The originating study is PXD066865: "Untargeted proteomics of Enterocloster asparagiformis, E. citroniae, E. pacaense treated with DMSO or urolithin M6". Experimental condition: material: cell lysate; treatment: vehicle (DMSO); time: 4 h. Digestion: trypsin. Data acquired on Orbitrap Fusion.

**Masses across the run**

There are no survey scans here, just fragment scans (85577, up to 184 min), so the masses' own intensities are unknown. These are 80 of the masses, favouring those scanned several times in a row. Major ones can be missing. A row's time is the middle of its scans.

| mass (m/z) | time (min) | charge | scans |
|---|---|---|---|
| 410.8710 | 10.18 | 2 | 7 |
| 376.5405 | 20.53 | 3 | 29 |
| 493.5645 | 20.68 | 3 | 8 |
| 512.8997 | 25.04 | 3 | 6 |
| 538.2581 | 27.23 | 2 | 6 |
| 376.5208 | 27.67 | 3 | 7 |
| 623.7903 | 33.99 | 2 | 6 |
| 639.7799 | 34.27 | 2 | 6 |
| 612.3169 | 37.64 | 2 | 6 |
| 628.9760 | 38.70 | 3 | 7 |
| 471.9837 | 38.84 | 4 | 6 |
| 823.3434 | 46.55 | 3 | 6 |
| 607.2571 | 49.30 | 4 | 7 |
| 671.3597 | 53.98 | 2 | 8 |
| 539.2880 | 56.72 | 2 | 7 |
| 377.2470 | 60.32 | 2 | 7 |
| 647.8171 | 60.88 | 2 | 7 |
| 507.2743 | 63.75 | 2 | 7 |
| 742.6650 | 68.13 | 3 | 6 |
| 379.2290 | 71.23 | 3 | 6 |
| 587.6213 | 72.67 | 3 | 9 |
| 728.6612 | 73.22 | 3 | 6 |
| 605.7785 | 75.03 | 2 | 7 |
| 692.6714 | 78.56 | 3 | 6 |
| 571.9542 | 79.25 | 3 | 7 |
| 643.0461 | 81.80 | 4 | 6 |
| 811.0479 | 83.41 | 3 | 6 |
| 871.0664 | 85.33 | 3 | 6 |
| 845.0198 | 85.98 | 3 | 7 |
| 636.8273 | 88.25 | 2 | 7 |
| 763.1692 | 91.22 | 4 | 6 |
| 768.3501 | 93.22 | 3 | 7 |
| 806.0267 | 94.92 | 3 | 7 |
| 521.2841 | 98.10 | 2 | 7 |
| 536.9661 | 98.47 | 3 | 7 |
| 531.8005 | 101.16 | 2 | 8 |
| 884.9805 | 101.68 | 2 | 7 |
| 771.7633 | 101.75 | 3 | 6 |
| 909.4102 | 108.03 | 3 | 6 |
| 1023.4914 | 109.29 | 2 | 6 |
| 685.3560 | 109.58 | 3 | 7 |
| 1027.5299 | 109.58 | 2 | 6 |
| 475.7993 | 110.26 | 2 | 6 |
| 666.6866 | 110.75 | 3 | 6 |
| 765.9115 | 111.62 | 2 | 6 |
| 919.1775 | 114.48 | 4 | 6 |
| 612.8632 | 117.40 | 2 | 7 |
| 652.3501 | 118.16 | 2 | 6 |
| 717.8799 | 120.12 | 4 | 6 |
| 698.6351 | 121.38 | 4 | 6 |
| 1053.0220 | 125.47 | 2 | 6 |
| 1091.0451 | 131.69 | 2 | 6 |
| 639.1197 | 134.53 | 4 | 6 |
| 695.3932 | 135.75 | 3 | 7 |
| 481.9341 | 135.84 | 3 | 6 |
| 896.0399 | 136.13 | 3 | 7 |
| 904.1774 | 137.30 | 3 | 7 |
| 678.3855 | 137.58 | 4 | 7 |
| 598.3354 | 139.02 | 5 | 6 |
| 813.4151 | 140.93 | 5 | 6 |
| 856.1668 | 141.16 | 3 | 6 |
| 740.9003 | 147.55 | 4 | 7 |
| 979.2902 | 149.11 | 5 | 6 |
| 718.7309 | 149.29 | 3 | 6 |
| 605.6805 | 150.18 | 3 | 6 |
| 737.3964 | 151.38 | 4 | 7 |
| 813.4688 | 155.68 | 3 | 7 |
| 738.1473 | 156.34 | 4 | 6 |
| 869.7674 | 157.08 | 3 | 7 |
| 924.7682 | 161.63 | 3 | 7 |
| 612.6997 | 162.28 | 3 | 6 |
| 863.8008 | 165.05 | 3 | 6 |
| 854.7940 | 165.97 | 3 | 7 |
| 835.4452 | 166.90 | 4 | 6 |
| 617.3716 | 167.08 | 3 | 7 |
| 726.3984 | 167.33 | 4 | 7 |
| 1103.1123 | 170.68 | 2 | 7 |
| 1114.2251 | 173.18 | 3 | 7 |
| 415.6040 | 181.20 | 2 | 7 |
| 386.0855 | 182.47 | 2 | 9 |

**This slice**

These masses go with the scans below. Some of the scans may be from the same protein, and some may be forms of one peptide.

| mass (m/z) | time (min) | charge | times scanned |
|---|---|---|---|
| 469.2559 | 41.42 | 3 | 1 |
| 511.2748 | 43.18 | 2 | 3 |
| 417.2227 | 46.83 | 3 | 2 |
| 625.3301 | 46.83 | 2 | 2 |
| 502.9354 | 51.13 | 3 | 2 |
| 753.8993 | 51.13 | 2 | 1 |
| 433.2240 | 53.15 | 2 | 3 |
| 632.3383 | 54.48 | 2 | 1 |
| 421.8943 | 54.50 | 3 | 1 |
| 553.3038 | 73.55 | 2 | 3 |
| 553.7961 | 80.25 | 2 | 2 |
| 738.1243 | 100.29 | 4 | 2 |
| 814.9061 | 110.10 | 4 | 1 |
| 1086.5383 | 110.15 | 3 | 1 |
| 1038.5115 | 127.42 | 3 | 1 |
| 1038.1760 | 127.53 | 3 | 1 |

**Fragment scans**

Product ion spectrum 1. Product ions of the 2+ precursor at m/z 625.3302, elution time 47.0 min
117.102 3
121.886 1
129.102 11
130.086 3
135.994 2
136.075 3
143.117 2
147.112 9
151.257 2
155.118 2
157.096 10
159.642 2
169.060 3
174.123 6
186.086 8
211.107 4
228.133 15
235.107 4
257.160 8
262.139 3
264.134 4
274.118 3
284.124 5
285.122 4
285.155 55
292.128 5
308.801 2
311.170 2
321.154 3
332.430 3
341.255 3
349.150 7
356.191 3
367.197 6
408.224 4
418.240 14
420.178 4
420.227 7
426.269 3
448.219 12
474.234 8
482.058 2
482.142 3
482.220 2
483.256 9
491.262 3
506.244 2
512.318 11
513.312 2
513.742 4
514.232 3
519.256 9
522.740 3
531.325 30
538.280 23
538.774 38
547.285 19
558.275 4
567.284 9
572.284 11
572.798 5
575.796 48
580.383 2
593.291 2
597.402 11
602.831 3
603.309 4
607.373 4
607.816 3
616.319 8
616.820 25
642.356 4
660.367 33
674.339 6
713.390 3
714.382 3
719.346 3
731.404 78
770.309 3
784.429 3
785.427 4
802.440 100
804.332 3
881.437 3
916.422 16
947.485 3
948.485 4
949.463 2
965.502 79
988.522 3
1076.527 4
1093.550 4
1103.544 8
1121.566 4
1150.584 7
Interpretation: VGQYAAEIRDK [99%]
Fragment matches: a2 129.102; y1-NH3 130.086; immonium Y 136.075; y1 147.112; b2 157.096; int. GQ 186.086; int. YA 235.107; a3 257.160; y2 262.139; int. QY-CO 264.134; b3 285.155; int. QY 292.128; int. GQY 349.150; y3 418.240; a4 420.227; b4 448.219; y8^2+ 483.256; a5 491.262; y4-H2O 513.312; b5 519.256; y4 531.325; y9-H2O^2+ 538.280; y9-NH3^2+ 538.774; y9^2+ 547.285; y10-NH3^2+ 567.284; b6-H2O 572.284; y10^2+ 575.796; p-H2O^2+ 616.319; p-NH3^2+ 616.820; y5-H2O 642.356; y5 660.367; y6-H2O 713.390; y6-NH3 714.382; y6 731.404; y7-H2O 784.429; y7 802.440; y8-H2O 947.485; y8-NH3 948.485; y8 965.502; b9 988.522; y9-NH3 1076.527; b10 1103.544; y10 1150.584

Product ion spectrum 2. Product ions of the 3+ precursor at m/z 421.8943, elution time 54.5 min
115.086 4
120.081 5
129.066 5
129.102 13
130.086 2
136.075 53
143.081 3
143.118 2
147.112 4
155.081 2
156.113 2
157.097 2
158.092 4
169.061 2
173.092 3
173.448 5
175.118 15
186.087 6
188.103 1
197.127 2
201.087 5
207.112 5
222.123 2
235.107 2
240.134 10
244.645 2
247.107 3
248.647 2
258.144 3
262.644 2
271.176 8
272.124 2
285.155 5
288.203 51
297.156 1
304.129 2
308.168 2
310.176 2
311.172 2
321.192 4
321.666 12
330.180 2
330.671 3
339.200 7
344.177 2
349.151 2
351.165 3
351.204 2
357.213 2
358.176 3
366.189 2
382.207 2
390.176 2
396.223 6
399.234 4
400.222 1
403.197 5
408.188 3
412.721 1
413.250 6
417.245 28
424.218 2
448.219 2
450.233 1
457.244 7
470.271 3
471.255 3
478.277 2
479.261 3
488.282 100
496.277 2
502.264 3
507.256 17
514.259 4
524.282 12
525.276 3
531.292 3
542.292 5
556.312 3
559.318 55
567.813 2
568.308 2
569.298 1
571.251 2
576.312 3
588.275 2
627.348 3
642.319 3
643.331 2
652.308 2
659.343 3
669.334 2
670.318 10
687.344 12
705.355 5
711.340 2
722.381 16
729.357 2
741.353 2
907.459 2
Interpretation: EKVGQYAAEIR [99%]
Fragment matches: int. AA-CO 115.086; int. VG-CO 129.102; immonium Y 136.075; int. AA 143.081; int. VG 157.097; y1-NH3 158.092; int. AE-CO 173.092; y1 175.118; int. GQ 186.087; int. AE 201.087; int. YA-CO 207.112; int. YA 235.107; b2-H2O 240.134; y4^2+ 244.645; b2 258.144; b5-H2O^2+ 262.644; y2-NH3 271.176; int. AAE 272.124; int. VGQ 285.155; y2 288.203; b3-H2O 339.200; b6-H2O^2+ 344.177; int. GQY 349.151; b3 357.213; b4-H2O 396.223; y3-H2O 399.234; y3-NH3 400.222; int. KVGQ 413.250; y3 417.245; b8^2+ 424.218; int. VGQY 448.219; y4-H2O 470.271; y4-NH3 471.255; y4 488.282; b5-H2O 524.282; b5 542.292; y5 559.318; y10^2+ 567.813; b6-H2O 687.344; b6 705.355; y6 722.381; y8 907.459

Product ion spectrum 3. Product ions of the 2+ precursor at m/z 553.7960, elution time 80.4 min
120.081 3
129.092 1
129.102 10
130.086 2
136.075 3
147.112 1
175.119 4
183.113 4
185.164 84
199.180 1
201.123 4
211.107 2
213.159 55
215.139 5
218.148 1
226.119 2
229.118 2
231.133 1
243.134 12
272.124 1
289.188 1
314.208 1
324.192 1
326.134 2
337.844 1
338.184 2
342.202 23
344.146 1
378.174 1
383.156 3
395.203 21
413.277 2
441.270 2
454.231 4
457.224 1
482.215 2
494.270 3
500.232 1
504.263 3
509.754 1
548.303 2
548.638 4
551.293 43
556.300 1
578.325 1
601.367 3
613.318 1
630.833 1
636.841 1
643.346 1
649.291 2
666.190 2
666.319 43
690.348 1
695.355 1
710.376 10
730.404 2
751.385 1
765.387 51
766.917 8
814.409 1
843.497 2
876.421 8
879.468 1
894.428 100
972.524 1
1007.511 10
Interpretation: VLEVN[Deamidated]GVGYR [99%]
Fragment matches: immonium Y 136.075; y1 175.119; a2 185.164; int. EV-CO 201.123; int. EV-H2O 211.107; b2 213.159; int. LE-CO 215.139; int. EV 229.118; int. LE 243.134; int. VN[Deamidated]G 272.124; a3 314.208; b3-H2O 324.192; int. EVN[Deamidated]-H2O 326.134; y2 338.184; b3 342.202; int. EVN[Deamidated] 344.146; y3-NH3 378.174; y3 395.203; a4 413.277; b4 441.270; y4 494.270; y9^2+ 504.263; y5 551.293; b5 556.300; b6 613.318; y6-NH3 649.291; y6 666.319; b7-NH3 695.355; y7 765.387; y8-H2O 876.421; y8 894.428; y9 1007.511

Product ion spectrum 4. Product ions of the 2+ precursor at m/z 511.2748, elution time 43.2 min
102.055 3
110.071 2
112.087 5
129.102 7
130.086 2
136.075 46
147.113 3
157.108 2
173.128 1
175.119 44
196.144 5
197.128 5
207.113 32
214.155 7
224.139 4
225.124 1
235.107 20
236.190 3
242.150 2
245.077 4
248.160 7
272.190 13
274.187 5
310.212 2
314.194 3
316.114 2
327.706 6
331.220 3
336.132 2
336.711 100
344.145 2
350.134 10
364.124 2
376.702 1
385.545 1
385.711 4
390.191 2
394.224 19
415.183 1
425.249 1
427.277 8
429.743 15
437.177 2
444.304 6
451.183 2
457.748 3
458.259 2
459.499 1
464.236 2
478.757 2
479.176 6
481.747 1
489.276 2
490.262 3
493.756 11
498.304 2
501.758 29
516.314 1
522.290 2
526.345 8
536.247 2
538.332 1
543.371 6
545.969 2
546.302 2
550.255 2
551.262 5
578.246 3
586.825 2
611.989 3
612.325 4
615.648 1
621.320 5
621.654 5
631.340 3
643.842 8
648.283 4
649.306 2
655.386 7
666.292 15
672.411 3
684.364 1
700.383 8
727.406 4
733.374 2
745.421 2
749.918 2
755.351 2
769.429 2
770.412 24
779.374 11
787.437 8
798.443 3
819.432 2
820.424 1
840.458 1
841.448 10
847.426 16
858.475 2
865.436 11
Interpretation: YADEVIRR [99%]
Fragment matches: immonium E 102.055; immonium R-NH3 112.087; immonium Y 136.075; y1-H2O 157.108; y1 175.119; a2 207.113; b2 235.107; int. DE 245.077; y4^2+ 272.190; y2-NH3 314.194; int. ADE 316.114; y5-H2O^2+ 327.706; y2 331.220; y5^2+ 336.711; int. DEV 344.145; b3 350.134; y6-NH3^2+ 385.711; y6^2+ 394.224; int. ADEV 415.183; y3-NH3 427.277; y7^2+ 429.743; y3 444.304; a4 451.183; b4 479.176; int. EVIR 498.304; y4-NH3 526.345; y4 543.371; b5 578.246; y5-NH3 655.386; y5 672.411; y6-H2O 769.429; y6-NH3 770.412; y6 787.437; a7 819.432; y7-NH3 841.448; b7 847.426; y7 858.475

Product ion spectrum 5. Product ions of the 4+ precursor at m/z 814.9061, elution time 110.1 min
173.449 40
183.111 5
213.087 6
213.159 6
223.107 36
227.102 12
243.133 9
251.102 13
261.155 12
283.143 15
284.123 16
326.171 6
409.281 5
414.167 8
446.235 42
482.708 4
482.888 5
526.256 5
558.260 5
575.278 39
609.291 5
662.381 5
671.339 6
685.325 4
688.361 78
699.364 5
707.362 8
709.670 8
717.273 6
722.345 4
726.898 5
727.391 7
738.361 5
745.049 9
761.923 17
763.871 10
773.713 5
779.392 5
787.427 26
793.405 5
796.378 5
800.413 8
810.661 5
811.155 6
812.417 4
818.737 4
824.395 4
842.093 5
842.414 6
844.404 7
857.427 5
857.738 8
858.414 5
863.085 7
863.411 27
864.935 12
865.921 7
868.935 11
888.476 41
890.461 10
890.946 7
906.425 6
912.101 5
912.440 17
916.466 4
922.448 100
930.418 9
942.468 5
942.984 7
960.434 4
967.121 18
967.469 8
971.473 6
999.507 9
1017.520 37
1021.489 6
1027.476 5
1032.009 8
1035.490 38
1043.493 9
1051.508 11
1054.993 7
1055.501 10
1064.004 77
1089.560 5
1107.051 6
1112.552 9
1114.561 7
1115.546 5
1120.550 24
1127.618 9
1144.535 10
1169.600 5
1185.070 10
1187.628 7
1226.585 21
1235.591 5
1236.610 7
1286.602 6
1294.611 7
Interpretation: KLTLNLGYSHPVEM[Oxidation]EDPEGIETVLEGQNK [99%]
Fragment matches: int. DP 213.087; int. VL 213.159; int. YS-CO 223.107; int. PE 227.102; int. IE 243.133; int. YS 251.102; y2 261.155; int. PEG 284.123; int. PVE 326.171; y4 446.235; y5 575.278; b12^2+ 662.381; y6-NH3 671.339; y6 688.361; y13^2+ 707.362; b19^3+ 709.670; int. PVEM[Oxidation]ED 717.273; b13^2+ 726.898; y7 787.427; b14^2+ 800.413; b15^2+ 864.935; y8 888.476; b16^2+ 922.448; y9 1017.520; b18^2+ 1035.490; b19-H2O^2+ 1054.993; b19-NH3^2+ 1055.501; b19^2+ 1064.004; b20^2+ 1120.550; b10 1127.618; b21^2+ 1185.070; y11 1187.628; b22-H2O^2+ 1226.585; b22^2+ 1235.591

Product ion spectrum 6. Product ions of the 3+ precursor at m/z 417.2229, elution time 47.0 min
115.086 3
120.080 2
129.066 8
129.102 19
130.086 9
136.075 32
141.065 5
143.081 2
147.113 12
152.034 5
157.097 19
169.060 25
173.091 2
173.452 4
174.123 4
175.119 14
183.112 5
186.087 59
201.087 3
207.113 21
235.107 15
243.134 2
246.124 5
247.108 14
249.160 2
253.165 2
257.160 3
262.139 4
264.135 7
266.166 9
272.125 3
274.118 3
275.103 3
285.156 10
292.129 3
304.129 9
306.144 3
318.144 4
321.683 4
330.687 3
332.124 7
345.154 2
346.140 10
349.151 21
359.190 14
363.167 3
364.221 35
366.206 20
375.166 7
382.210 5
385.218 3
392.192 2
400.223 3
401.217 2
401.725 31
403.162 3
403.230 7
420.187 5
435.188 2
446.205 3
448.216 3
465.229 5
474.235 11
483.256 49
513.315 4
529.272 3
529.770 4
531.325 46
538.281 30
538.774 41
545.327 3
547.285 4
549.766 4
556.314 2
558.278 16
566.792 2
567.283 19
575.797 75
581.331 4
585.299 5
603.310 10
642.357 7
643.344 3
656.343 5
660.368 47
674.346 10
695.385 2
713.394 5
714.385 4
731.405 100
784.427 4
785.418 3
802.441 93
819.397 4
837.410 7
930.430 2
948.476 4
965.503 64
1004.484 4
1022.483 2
The same neutral mass as scan 1, in a different charge state and at about the same time. Shared peaks include scan 1's y4, y5, y6, y7, y8, y8^2+, y9^2+ and y10^2+.
Interpretation: VGQYAAEIRDK [99%]
Fragment matches: int. AA-CO 115.086; a2 129.102; y1-NH3 130.086; immonium Y 136.075; int. AA 143.081; y1 147.113; b2 157.097; int. AE-CO 173.091; int. GQ 186.087; int. AE 201.087; int. YA-CO 207.113; int. YA 235.107; int. EI 243.134; a3 257.160; y2 262.139; int. QY-CO 264.135; y4^2+ 266.166; int. AAE 272.125; b3 285.156; int. QY 292.129; int. YAA 306.144; y5-H2O^2+ 321.683; y5^2+ 330.687; int. GQY 349.151; int. QYA 363.167; y6^2+ 366.206; int. IRD 385.218; y3-NH3 401.217; y7^2+ 401.725; int. GQYA 420.187; int. YAAE 435.188; b4 448.216; y8^2+ 483.256; y4-H2O 513.315; y4 531.325; y9-H2O^2+ 538.281; y9-NH3^2+ 538.774; y9^2+ 547.285; y10-H2O^2+ 566.792; y10-NH3^2+ 567.283; y10^2+ 575.797; y5-H2O 642.357; y5-NH3 643.344; y5 660.368; y6-H2O 713.394; y6-NH3 714.385; y6 731.405; y7-H2O 784.427; y7-NH3 785.418; y7 802.441; y8-NH3 948.476; y8 965.503

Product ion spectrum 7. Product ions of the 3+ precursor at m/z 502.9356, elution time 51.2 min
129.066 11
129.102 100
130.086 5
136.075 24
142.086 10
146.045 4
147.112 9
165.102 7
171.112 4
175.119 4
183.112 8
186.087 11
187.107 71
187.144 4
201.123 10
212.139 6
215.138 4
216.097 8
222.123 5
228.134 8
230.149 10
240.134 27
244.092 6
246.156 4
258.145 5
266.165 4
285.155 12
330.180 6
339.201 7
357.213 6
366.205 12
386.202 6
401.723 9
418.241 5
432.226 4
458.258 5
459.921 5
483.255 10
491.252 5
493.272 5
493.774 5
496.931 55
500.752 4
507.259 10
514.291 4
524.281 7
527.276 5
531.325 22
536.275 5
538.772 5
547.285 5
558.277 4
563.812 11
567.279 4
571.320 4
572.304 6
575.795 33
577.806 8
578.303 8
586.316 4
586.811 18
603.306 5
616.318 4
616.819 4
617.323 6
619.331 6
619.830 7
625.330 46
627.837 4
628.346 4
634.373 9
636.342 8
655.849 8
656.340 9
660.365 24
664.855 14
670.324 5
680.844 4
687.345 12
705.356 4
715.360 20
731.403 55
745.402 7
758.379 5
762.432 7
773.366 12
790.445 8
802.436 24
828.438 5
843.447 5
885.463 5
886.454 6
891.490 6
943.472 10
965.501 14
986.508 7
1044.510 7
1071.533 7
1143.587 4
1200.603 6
Relative to scan 2, the neutral mass is about 243.12 Da heavier. Shared peaks include that scan's b2, b3 and b6. Moved by the same mass, divided by the ion's charge: that scan's y1 to 418.241 (y3 here), y2 to 531.325 (y4 here), y3 to 660.365 (y5 here), y4 to 731.403 (y6 here), y4^2+ to 366.205 (y6^2+ here).
Interpretation: EKVGQYAAEIRDK [99%]
Fragment matches: y1-H2O 129.102; y1-NH3 130.086; immonium Y 136.075; y1 147.112; int. GQ 186.087; a2 230.149; b2-H2O 240.134; b2 258.145; y4^2+ 266.165; int. VGQ 285.155; b3-H2O 339.201; b3 357.213; y6^2+ 366.205; y7^2+ 401.723; y3 418.241; y12^3+ 459.921; y8^2+ 483.255; p-H2O^3+ 496.931; b5-H2O 524.281; y4 531.325; b10-H2O^2+ 536.275; y9-NH3^2+ 538.772; y9^2+ 547.285; y10-NH3^2+ 567.279; y10^2+ 575.795; y11-H2O^2+ 616.318; y11-NH3^2+ 616.819; y11-NH3^2+ M+1 617.323; y11^2+ 625.330; y5 660.365; b12^2+ 680.844; b6-H2O 687.345; b6 705.356; y6 731.403; b7-H2O 758.379; y7 802.436; y8 965.501

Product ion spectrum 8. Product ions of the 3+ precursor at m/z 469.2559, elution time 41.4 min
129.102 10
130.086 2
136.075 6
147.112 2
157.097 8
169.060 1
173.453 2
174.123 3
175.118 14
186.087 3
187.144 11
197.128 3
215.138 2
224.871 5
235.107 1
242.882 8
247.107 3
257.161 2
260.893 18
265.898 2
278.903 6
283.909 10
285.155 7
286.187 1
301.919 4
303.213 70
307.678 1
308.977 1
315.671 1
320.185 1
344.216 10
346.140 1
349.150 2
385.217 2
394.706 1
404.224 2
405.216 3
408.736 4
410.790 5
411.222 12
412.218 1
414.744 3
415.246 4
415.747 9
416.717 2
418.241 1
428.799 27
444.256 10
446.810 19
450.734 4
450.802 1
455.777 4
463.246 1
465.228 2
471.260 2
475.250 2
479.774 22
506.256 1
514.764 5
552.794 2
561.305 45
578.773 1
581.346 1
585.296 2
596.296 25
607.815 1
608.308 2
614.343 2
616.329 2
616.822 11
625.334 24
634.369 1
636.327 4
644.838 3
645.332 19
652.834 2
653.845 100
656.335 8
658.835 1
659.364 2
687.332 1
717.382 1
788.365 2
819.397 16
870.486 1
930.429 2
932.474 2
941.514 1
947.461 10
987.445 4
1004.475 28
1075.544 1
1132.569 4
Against scan 6, this peptide measures about 156.10 Da heavier. Shared peaks include that scan's b2 and b3. Shifted by that mass, divided by the ion's charge: scan 6's y1 to 303.213 (y2 here), y2 to 418.241 (y3 here), y4^2+ to 344.216 (y5^2+ here), y5^2+ to 408.736 (y6^2+ here), y6^2+ to 444.256 (y7^2+ here).
Interpretation: VGQYAAEIRDKR [99%]
Fragment matches: a2 129.102; immonium Y 136.075; b2 157.097; y1 175.118; int. GQ 186.087; int. YA 235.107; a3 257.161; b3 285.155; y2-NH3 286.187; y2 303.213; y5^2+ 344.216; int. GQY 349.150; int. IRD 385.217; y6^2+ 408.736; y3 418.241; y7^2+ 444.256; y8-NH3^2+ 471.260; y8^2+ 479.774; y9-NH3^2+ 552.794; y9^2+ 561.305; b11-NH3^2+ 607.815; b11^2+ 616.329; y10-NH3^2+ 616.822; y10^2+ 625.334; y11-H2O^2+ 644.838; y11-NH3^2+ 645.332; y11^2+ 653.845; y8-NH3 941.514

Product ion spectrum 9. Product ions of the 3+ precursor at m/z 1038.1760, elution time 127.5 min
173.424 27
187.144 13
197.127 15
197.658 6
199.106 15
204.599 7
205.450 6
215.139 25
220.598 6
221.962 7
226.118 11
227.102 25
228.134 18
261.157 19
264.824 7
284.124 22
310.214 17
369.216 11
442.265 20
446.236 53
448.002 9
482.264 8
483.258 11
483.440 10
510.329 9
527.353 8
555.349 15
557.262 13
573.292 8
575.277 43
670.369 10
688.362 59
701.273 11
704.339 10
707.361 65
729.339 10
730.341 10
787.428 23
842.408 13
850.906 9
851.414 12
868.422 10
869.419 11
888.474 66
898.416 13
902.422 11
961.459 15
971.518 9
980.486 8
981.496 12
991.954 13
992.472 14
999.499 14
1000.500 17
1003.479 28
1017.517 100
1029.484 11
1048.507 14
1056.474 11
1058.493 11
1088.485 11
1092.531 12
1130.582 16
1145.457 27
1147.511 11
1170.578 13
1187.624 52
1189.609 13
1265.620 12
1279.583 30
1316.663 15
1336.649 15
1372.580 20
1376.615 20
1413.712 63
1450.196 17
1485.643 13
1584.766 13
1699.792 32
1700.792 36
Against scan 5, this peptide measures about 144.09 Da lighter. The peaks in common include scan 5's y4, y5, y6, y7, y8, y9, y11 and y13^2+. Shifted by that mass, divided by the ion's charge: that scan's b19^2+ to 991.954 (b18^2+ here), b20^2+ to 1048.507 (b19^2+ here).
Interpretation: LTLNLGYSHPVEMEDPEGIETVLEGQNK [99%]
Fragment matches: a2 187.144; b2-H2O 197.127; int. PE-CO 199.106; b2 215.139; int. PE 227.102; int. LN 228.134; y2 261.157; int. PEG 284.124; b3-H2O 310.214; b4 442.265; y4 446.236; a5 527.353; b5 555.349; y5-H2O 557.262; y5 575.277; y6 688.362; y13^2+ 707.361; y7 787.428; y8 888.474; b18^2+ 991.954; y9-H2O 999.499; y9-NH3 1000.500; y9 1017.517; b19^2+ 1048.507; y11 1187.624; y23^2+ 1279.583; y12 1316.663; y13 1413.712; b14 1584.766; b15 1699.792; b15 M+1 1700.792

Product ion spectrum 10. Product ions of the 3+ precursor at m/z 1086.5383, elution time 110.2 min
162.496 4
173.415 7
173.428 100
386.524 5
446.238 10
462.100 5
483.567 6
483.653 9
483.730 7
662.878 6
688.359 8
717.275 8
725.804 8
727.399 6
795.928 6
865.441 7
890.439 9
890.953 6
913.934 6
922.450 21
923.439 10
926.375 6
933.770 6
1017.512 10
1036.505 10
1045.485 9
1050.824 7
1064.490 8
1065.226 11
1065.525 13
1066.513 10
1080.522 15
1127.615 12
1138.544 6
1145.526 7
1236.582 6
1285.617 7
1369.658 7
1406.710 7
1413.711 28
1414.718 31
Interpretation: KLTLNLGYSHPVEM[Oxidation]EDPEGIETVLEGQNK selected as M+1 [40%]
Fragment matches: y4 446.238; y6 688.359; int. PVEM[Oxidation]ED 717.275; b16-NH3^2+ 913.934; b16^2+ 922.450; y9 1017.512; p-NH3^3+ 1080.522; b10 1127.615; y13 1413.711; y13 M+1 1414.718

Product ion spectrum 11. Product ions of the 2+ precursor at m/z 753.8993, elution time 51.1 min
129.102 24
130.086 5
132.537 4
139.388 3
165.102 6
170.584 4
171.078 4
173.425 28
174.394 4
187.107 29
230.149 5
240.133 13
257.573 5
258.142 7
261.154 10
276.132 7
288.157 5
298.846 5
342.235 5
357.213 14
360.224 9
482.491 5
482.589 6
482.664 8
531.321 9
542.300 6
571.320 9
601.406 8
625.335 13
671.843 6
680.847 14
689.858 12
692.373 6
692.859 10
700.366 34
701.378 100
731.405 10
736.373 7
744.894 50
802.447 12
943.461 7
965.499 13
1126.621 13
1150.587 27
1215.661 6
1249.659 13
The same neutral mass as scan 7, in a different charge state and at about the same time. The peaks in common include that scan's b2, b3, b12^2+, y4, y6, y7, y8 and y11^2+.
Interpretation: EKVGQYAAEIRDK [99%]
Fragment matches: y1-H2O 129.102; y1-NH3 130.086; a2 230.149; b2-H2O 240.133; b2 258.142; b3 357.213; y4 531.321; b5 542.300; y11^2+ 625.335; b12-H2O^2+ 671.843; b12^2+ 680.847; y6 731.405; p-H2O^2+ 744.894; y7 802.447; y8 965.499; y10 1150.587; y11 1249.659

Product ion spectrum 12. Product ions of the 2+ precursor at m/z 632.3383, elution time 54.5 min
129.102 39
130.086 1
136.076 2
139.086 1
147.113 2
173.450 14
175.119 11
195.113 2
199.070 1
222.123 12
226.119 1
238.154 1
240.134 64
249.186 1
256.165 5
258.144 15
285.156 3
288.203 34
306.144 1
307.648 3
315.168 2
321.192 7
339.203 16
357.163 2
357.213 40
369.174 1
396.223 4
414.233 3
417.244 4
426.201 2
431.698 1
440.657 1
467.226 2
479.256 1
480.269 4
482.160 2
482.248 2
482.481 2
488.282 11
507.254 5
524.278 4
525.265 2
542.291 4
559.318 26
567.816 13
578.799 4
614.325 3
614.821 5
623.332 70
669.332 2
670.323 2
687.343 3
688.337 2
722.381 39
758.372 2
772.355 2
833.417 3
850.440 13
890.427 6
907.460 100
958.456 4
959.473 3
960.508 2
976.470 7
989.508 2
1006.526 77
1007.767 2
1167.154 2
Same neutral mass as scan 2, at another charge and at about the same time. The peaks in common include scan 2's y1, y2, y3, y4, y5, y6, y8 and y10^2+.
Interpretation: EKVGQYAAEIR [99%]
Fragment matches: immonium Y 136.076; y1 175.119; b2-H2O 240.134; b2 258.144; int. VGQ 285.156; y2 288.203; int. YAA 306.144; b3-H2O 339.203; b3 357.213; b4-H2O 396.223; b4 414.233; y3 417.244; y4 488.282; b5-H2O 524.278; b5-NH3 525.265; b5 542.291; y5 559.318; y10^2+ 567.816; p-H2O^2+ 623.332; b6-H2O 687.343; y6 722.381; y7-NH3 833.417; y7 850.440; y8-NH3 890.427; y8 907.460; b9-H2O 958.456; b9 976.470; y9-NH3 989.508; y9 1006.526

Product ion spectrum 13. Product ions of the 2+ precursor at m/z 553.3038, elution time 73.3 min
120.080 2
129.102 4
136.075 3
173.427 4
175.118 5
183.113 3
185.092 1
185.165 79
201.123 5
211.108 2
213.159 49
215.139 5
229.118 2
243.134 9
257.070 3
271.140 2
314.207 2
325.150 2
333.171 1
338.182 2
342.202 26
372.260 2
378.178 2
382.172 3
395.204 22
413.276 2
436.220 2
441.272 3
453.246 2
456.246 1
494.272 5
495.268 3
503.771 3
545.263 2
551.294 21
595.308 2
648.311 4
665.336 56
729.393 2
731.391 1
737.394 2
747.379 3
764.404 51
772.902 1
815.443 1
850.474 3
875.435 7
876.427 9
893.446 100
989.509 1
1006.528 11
Against scan 3, this peptide measures about 0.98 Da lighter. Shared peaks include scan 3's b2, b3, b4, y1, y2, y3, y4 and y5. Moved by the same mass, divided by the ion's charge: that scan's y6 to 665.336, y7 to 764.404, y8 to 893.446, y9 to 1006.528, y9^2+ to 503.771.
Interpretation: VLEVNGVGYR [99%]
Fragment matches: immonium Y 136.075; y1 175.118; a2 185.165; int. EV-CO 201.123; int. EV-H2O 211.108; b2 213.159; int. LE-CO 215.139; int. EV 229.118; int. LE 243.134; int. VNG 271.140; a3 314.207; y6^2+ 333.171; y2 338.182; b3 342.202; y3-NH3 378.178; y3 395.204; a4 413.276; b4 441.272; int. LEVN 456.246; y4 494.272; y9^2+ 503.771; y5 551.294; b6-NH3 595.308; y6-NH3 648.311; y6 665.336; y7-NH3 747.379; y7 764.404; y8-H2O 875.435; y8-NH3 876.427; y8 893.446; y9-NH3 989.509; y9 1006.528

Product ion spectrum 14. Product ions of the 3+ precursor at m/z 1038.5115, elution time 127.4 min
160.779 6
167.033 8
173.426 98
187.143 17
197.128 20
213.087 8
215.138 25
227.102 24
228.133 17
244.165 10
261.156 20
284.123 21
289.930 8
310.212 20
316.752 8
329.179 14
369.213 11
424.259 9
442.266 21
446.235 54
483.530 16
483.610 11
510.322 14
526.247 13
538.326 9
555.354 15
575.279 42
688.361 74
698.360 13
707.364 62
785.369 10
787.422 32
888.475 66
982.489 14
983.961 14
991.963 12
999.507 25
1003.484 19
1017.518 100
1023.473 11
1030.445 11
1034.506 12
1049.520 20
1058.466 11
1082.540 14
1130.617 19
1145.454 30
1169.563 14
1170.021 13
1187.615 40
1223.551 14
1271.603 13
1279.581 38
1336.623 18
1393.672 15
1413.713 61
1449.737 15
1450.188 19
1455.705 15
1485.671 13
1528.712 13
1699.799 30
Interpretation: LTLNLGYSHPVEMEDPEGIETVLEGQNK selected as M+1 [99%]
Fragment matches: a2 187.143; b2-H2O 197.128; int. DP 213.087; b2 215.138; int. PE 227.102; int. LN 228.133; y2 261.156; int. PEG 284.123; b3-H2O 310.212; int. TLN 329.179; b4-H2O 424.259; b4 442.266; y4 446.235; int. PEGIE 526.247; b5-NH3 538.326; b5 555.354; y5 575.279; y6 688.361; y13-H2O^2+ 698.360; y13^2+ 707.364; y7 787.422; y8 888.475; b9-NH3 982.489; b18^2+ 991.963; b9 999.507; y9 1017.518; y10 1130.617; y21^2+ 1169.563; y11 1187.615; y23^2+ 1279.581; y13 1413.713; b13 1455.705; b15 1699.799

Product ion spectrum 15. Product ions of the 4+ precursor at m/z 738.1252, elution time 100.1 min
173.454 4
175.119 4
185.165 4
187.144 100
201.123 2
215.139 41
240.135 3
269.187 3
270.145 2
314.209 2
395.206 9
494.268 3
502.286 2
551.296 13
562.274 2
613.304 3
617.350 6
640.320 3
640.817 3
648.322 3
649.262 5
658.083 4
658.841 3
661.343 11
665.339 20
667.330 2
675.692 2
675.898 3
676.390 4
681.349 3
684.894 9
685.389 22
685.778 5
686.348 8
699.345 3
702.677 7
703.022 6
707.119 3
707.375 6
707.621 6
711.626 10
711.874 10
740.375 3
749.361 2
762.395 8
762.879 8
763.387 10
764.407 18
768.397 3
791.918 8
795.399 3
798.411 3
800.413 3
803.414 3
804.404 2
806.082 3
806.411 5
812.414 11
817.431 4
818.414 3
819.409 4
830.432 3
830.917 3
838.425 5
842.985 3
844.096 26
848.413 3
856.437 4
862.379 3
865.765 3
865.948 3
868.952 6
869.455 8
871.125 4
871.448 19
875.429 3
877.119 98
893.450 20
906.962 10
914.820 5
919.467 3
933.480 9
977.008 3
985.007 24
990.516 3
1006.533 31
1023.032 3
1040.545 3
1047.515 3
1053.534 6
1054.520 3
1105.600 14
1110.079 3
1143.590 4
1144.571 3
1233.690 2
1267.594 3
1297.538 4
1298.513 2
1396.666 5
Interpretation: unknown

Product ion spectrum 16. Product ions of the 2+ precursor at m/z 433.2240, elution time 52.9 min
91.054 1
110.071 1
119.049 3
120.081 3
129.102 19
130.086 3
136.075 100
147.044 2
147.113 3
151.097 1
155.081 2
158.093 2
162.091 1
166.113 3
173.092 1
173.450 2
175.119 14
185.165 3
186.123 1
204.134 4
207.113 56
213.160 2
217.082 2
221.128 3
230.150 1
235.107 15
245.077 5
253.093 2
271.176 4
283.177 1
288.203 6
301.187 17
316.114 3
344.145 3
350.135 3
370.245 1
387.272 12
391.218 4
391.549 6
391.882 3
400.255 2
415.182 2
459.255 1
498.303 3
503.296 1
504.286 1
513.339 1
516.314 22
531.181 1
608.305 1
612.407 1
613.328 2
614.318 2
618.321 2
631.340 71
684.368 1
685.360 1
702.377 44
Relative to scan 4, this peptide measures about 156.10 Da lighter. Recurring here: that scan's b2, b3 and y1. Moved by the same mass: that scan's y3 to 288.203 (y2 here), y4 to 387.272 (y3 here), y5 to 516.314 (y4 here), y6 to 631.340 (y5 here), y7 to 702.377 (y6 here).
Interpretation: YADEVIR [99%]
Fragment matches: immonium Y 136.075; y1-NH3 158.093; y1 175.119; int. VI-CO 185.165; a2 207.113; int. VI 213.160; int. DE-CO 217.082; b2 235.107; int. DE 245.077; y2-NH3 271.176; y2 288.203; int. ADE 316.114; int. DEV 344.145; b3 350.135; y3-NH3 370.245; y3 387.272; int. ADEV 415.182; y4-H2O 498.303; y4 516.314; y5-H2O 613.328; y5-NH3 614.318; y5 631.340; y6-H2O 684.368; y6 702.377

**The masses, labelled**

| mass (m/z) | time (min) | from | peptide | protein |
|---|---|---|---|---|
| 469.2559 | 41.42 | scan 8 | VGQYAAEIRDKR | rplF |
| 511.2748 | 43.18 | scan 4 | YADEVIRR | rplF |
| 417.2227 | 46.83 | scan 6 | VGQYAAEIRDK | rplF |
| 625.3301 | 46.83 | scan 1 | VGQYAAEIRDK | rplF |
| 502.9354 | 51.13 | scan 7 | EKVGQYAAEIRDK | rplF |
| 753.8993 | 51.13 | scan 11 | EKVGQYAAEIRDK | rplF |
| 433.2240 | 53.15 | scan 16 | YADEVIR | rplF |
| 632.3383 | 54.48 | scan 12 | EKVGQYAAEIR | rplF |
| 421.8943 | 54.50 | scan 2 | EKVGQYAAEIR | rplF |
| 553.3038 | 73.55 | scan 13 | VLEVNGVGYR | rplF |
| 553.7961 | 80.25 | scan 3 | VLEVN[Deamidated]GVGYR | rplF |
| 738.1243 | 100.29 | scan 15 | unknown | - |
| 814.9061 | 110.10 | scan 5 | KLTLNLGYSHPVEM[Oxidation]EDPEGIETVLEGQNK | rplF |
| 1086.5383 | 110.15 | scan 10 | KLTLNLGYSHPVEM[Oxidation]EDPEGIETVLEGQNK selected as M+1 (only a guess) | rplF, if the peptide is right |
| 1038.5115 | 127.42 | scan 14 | LTLNLGYSHPVEMEDPEGIETVLEGQNK selected as M+1 | rplF |
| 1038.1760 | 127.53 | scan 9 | LTLNLGYSHPVEMEDPEGIETVLEGQNK | rplF |

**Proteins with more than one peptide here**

- Scans 1, 2, 3, 4, 5, 6, 7, 8, 9, 11, 12, 13, 14 and 16: 9 peptides of Large ribosomal subunit protein uL6 (rplF, A0A3E2V8L0, Enterocloster citroniae). These scans cover residues 87-96, 103-131, 140-153 and 165-172 of its 180 residues. Scan 10 may belong here too.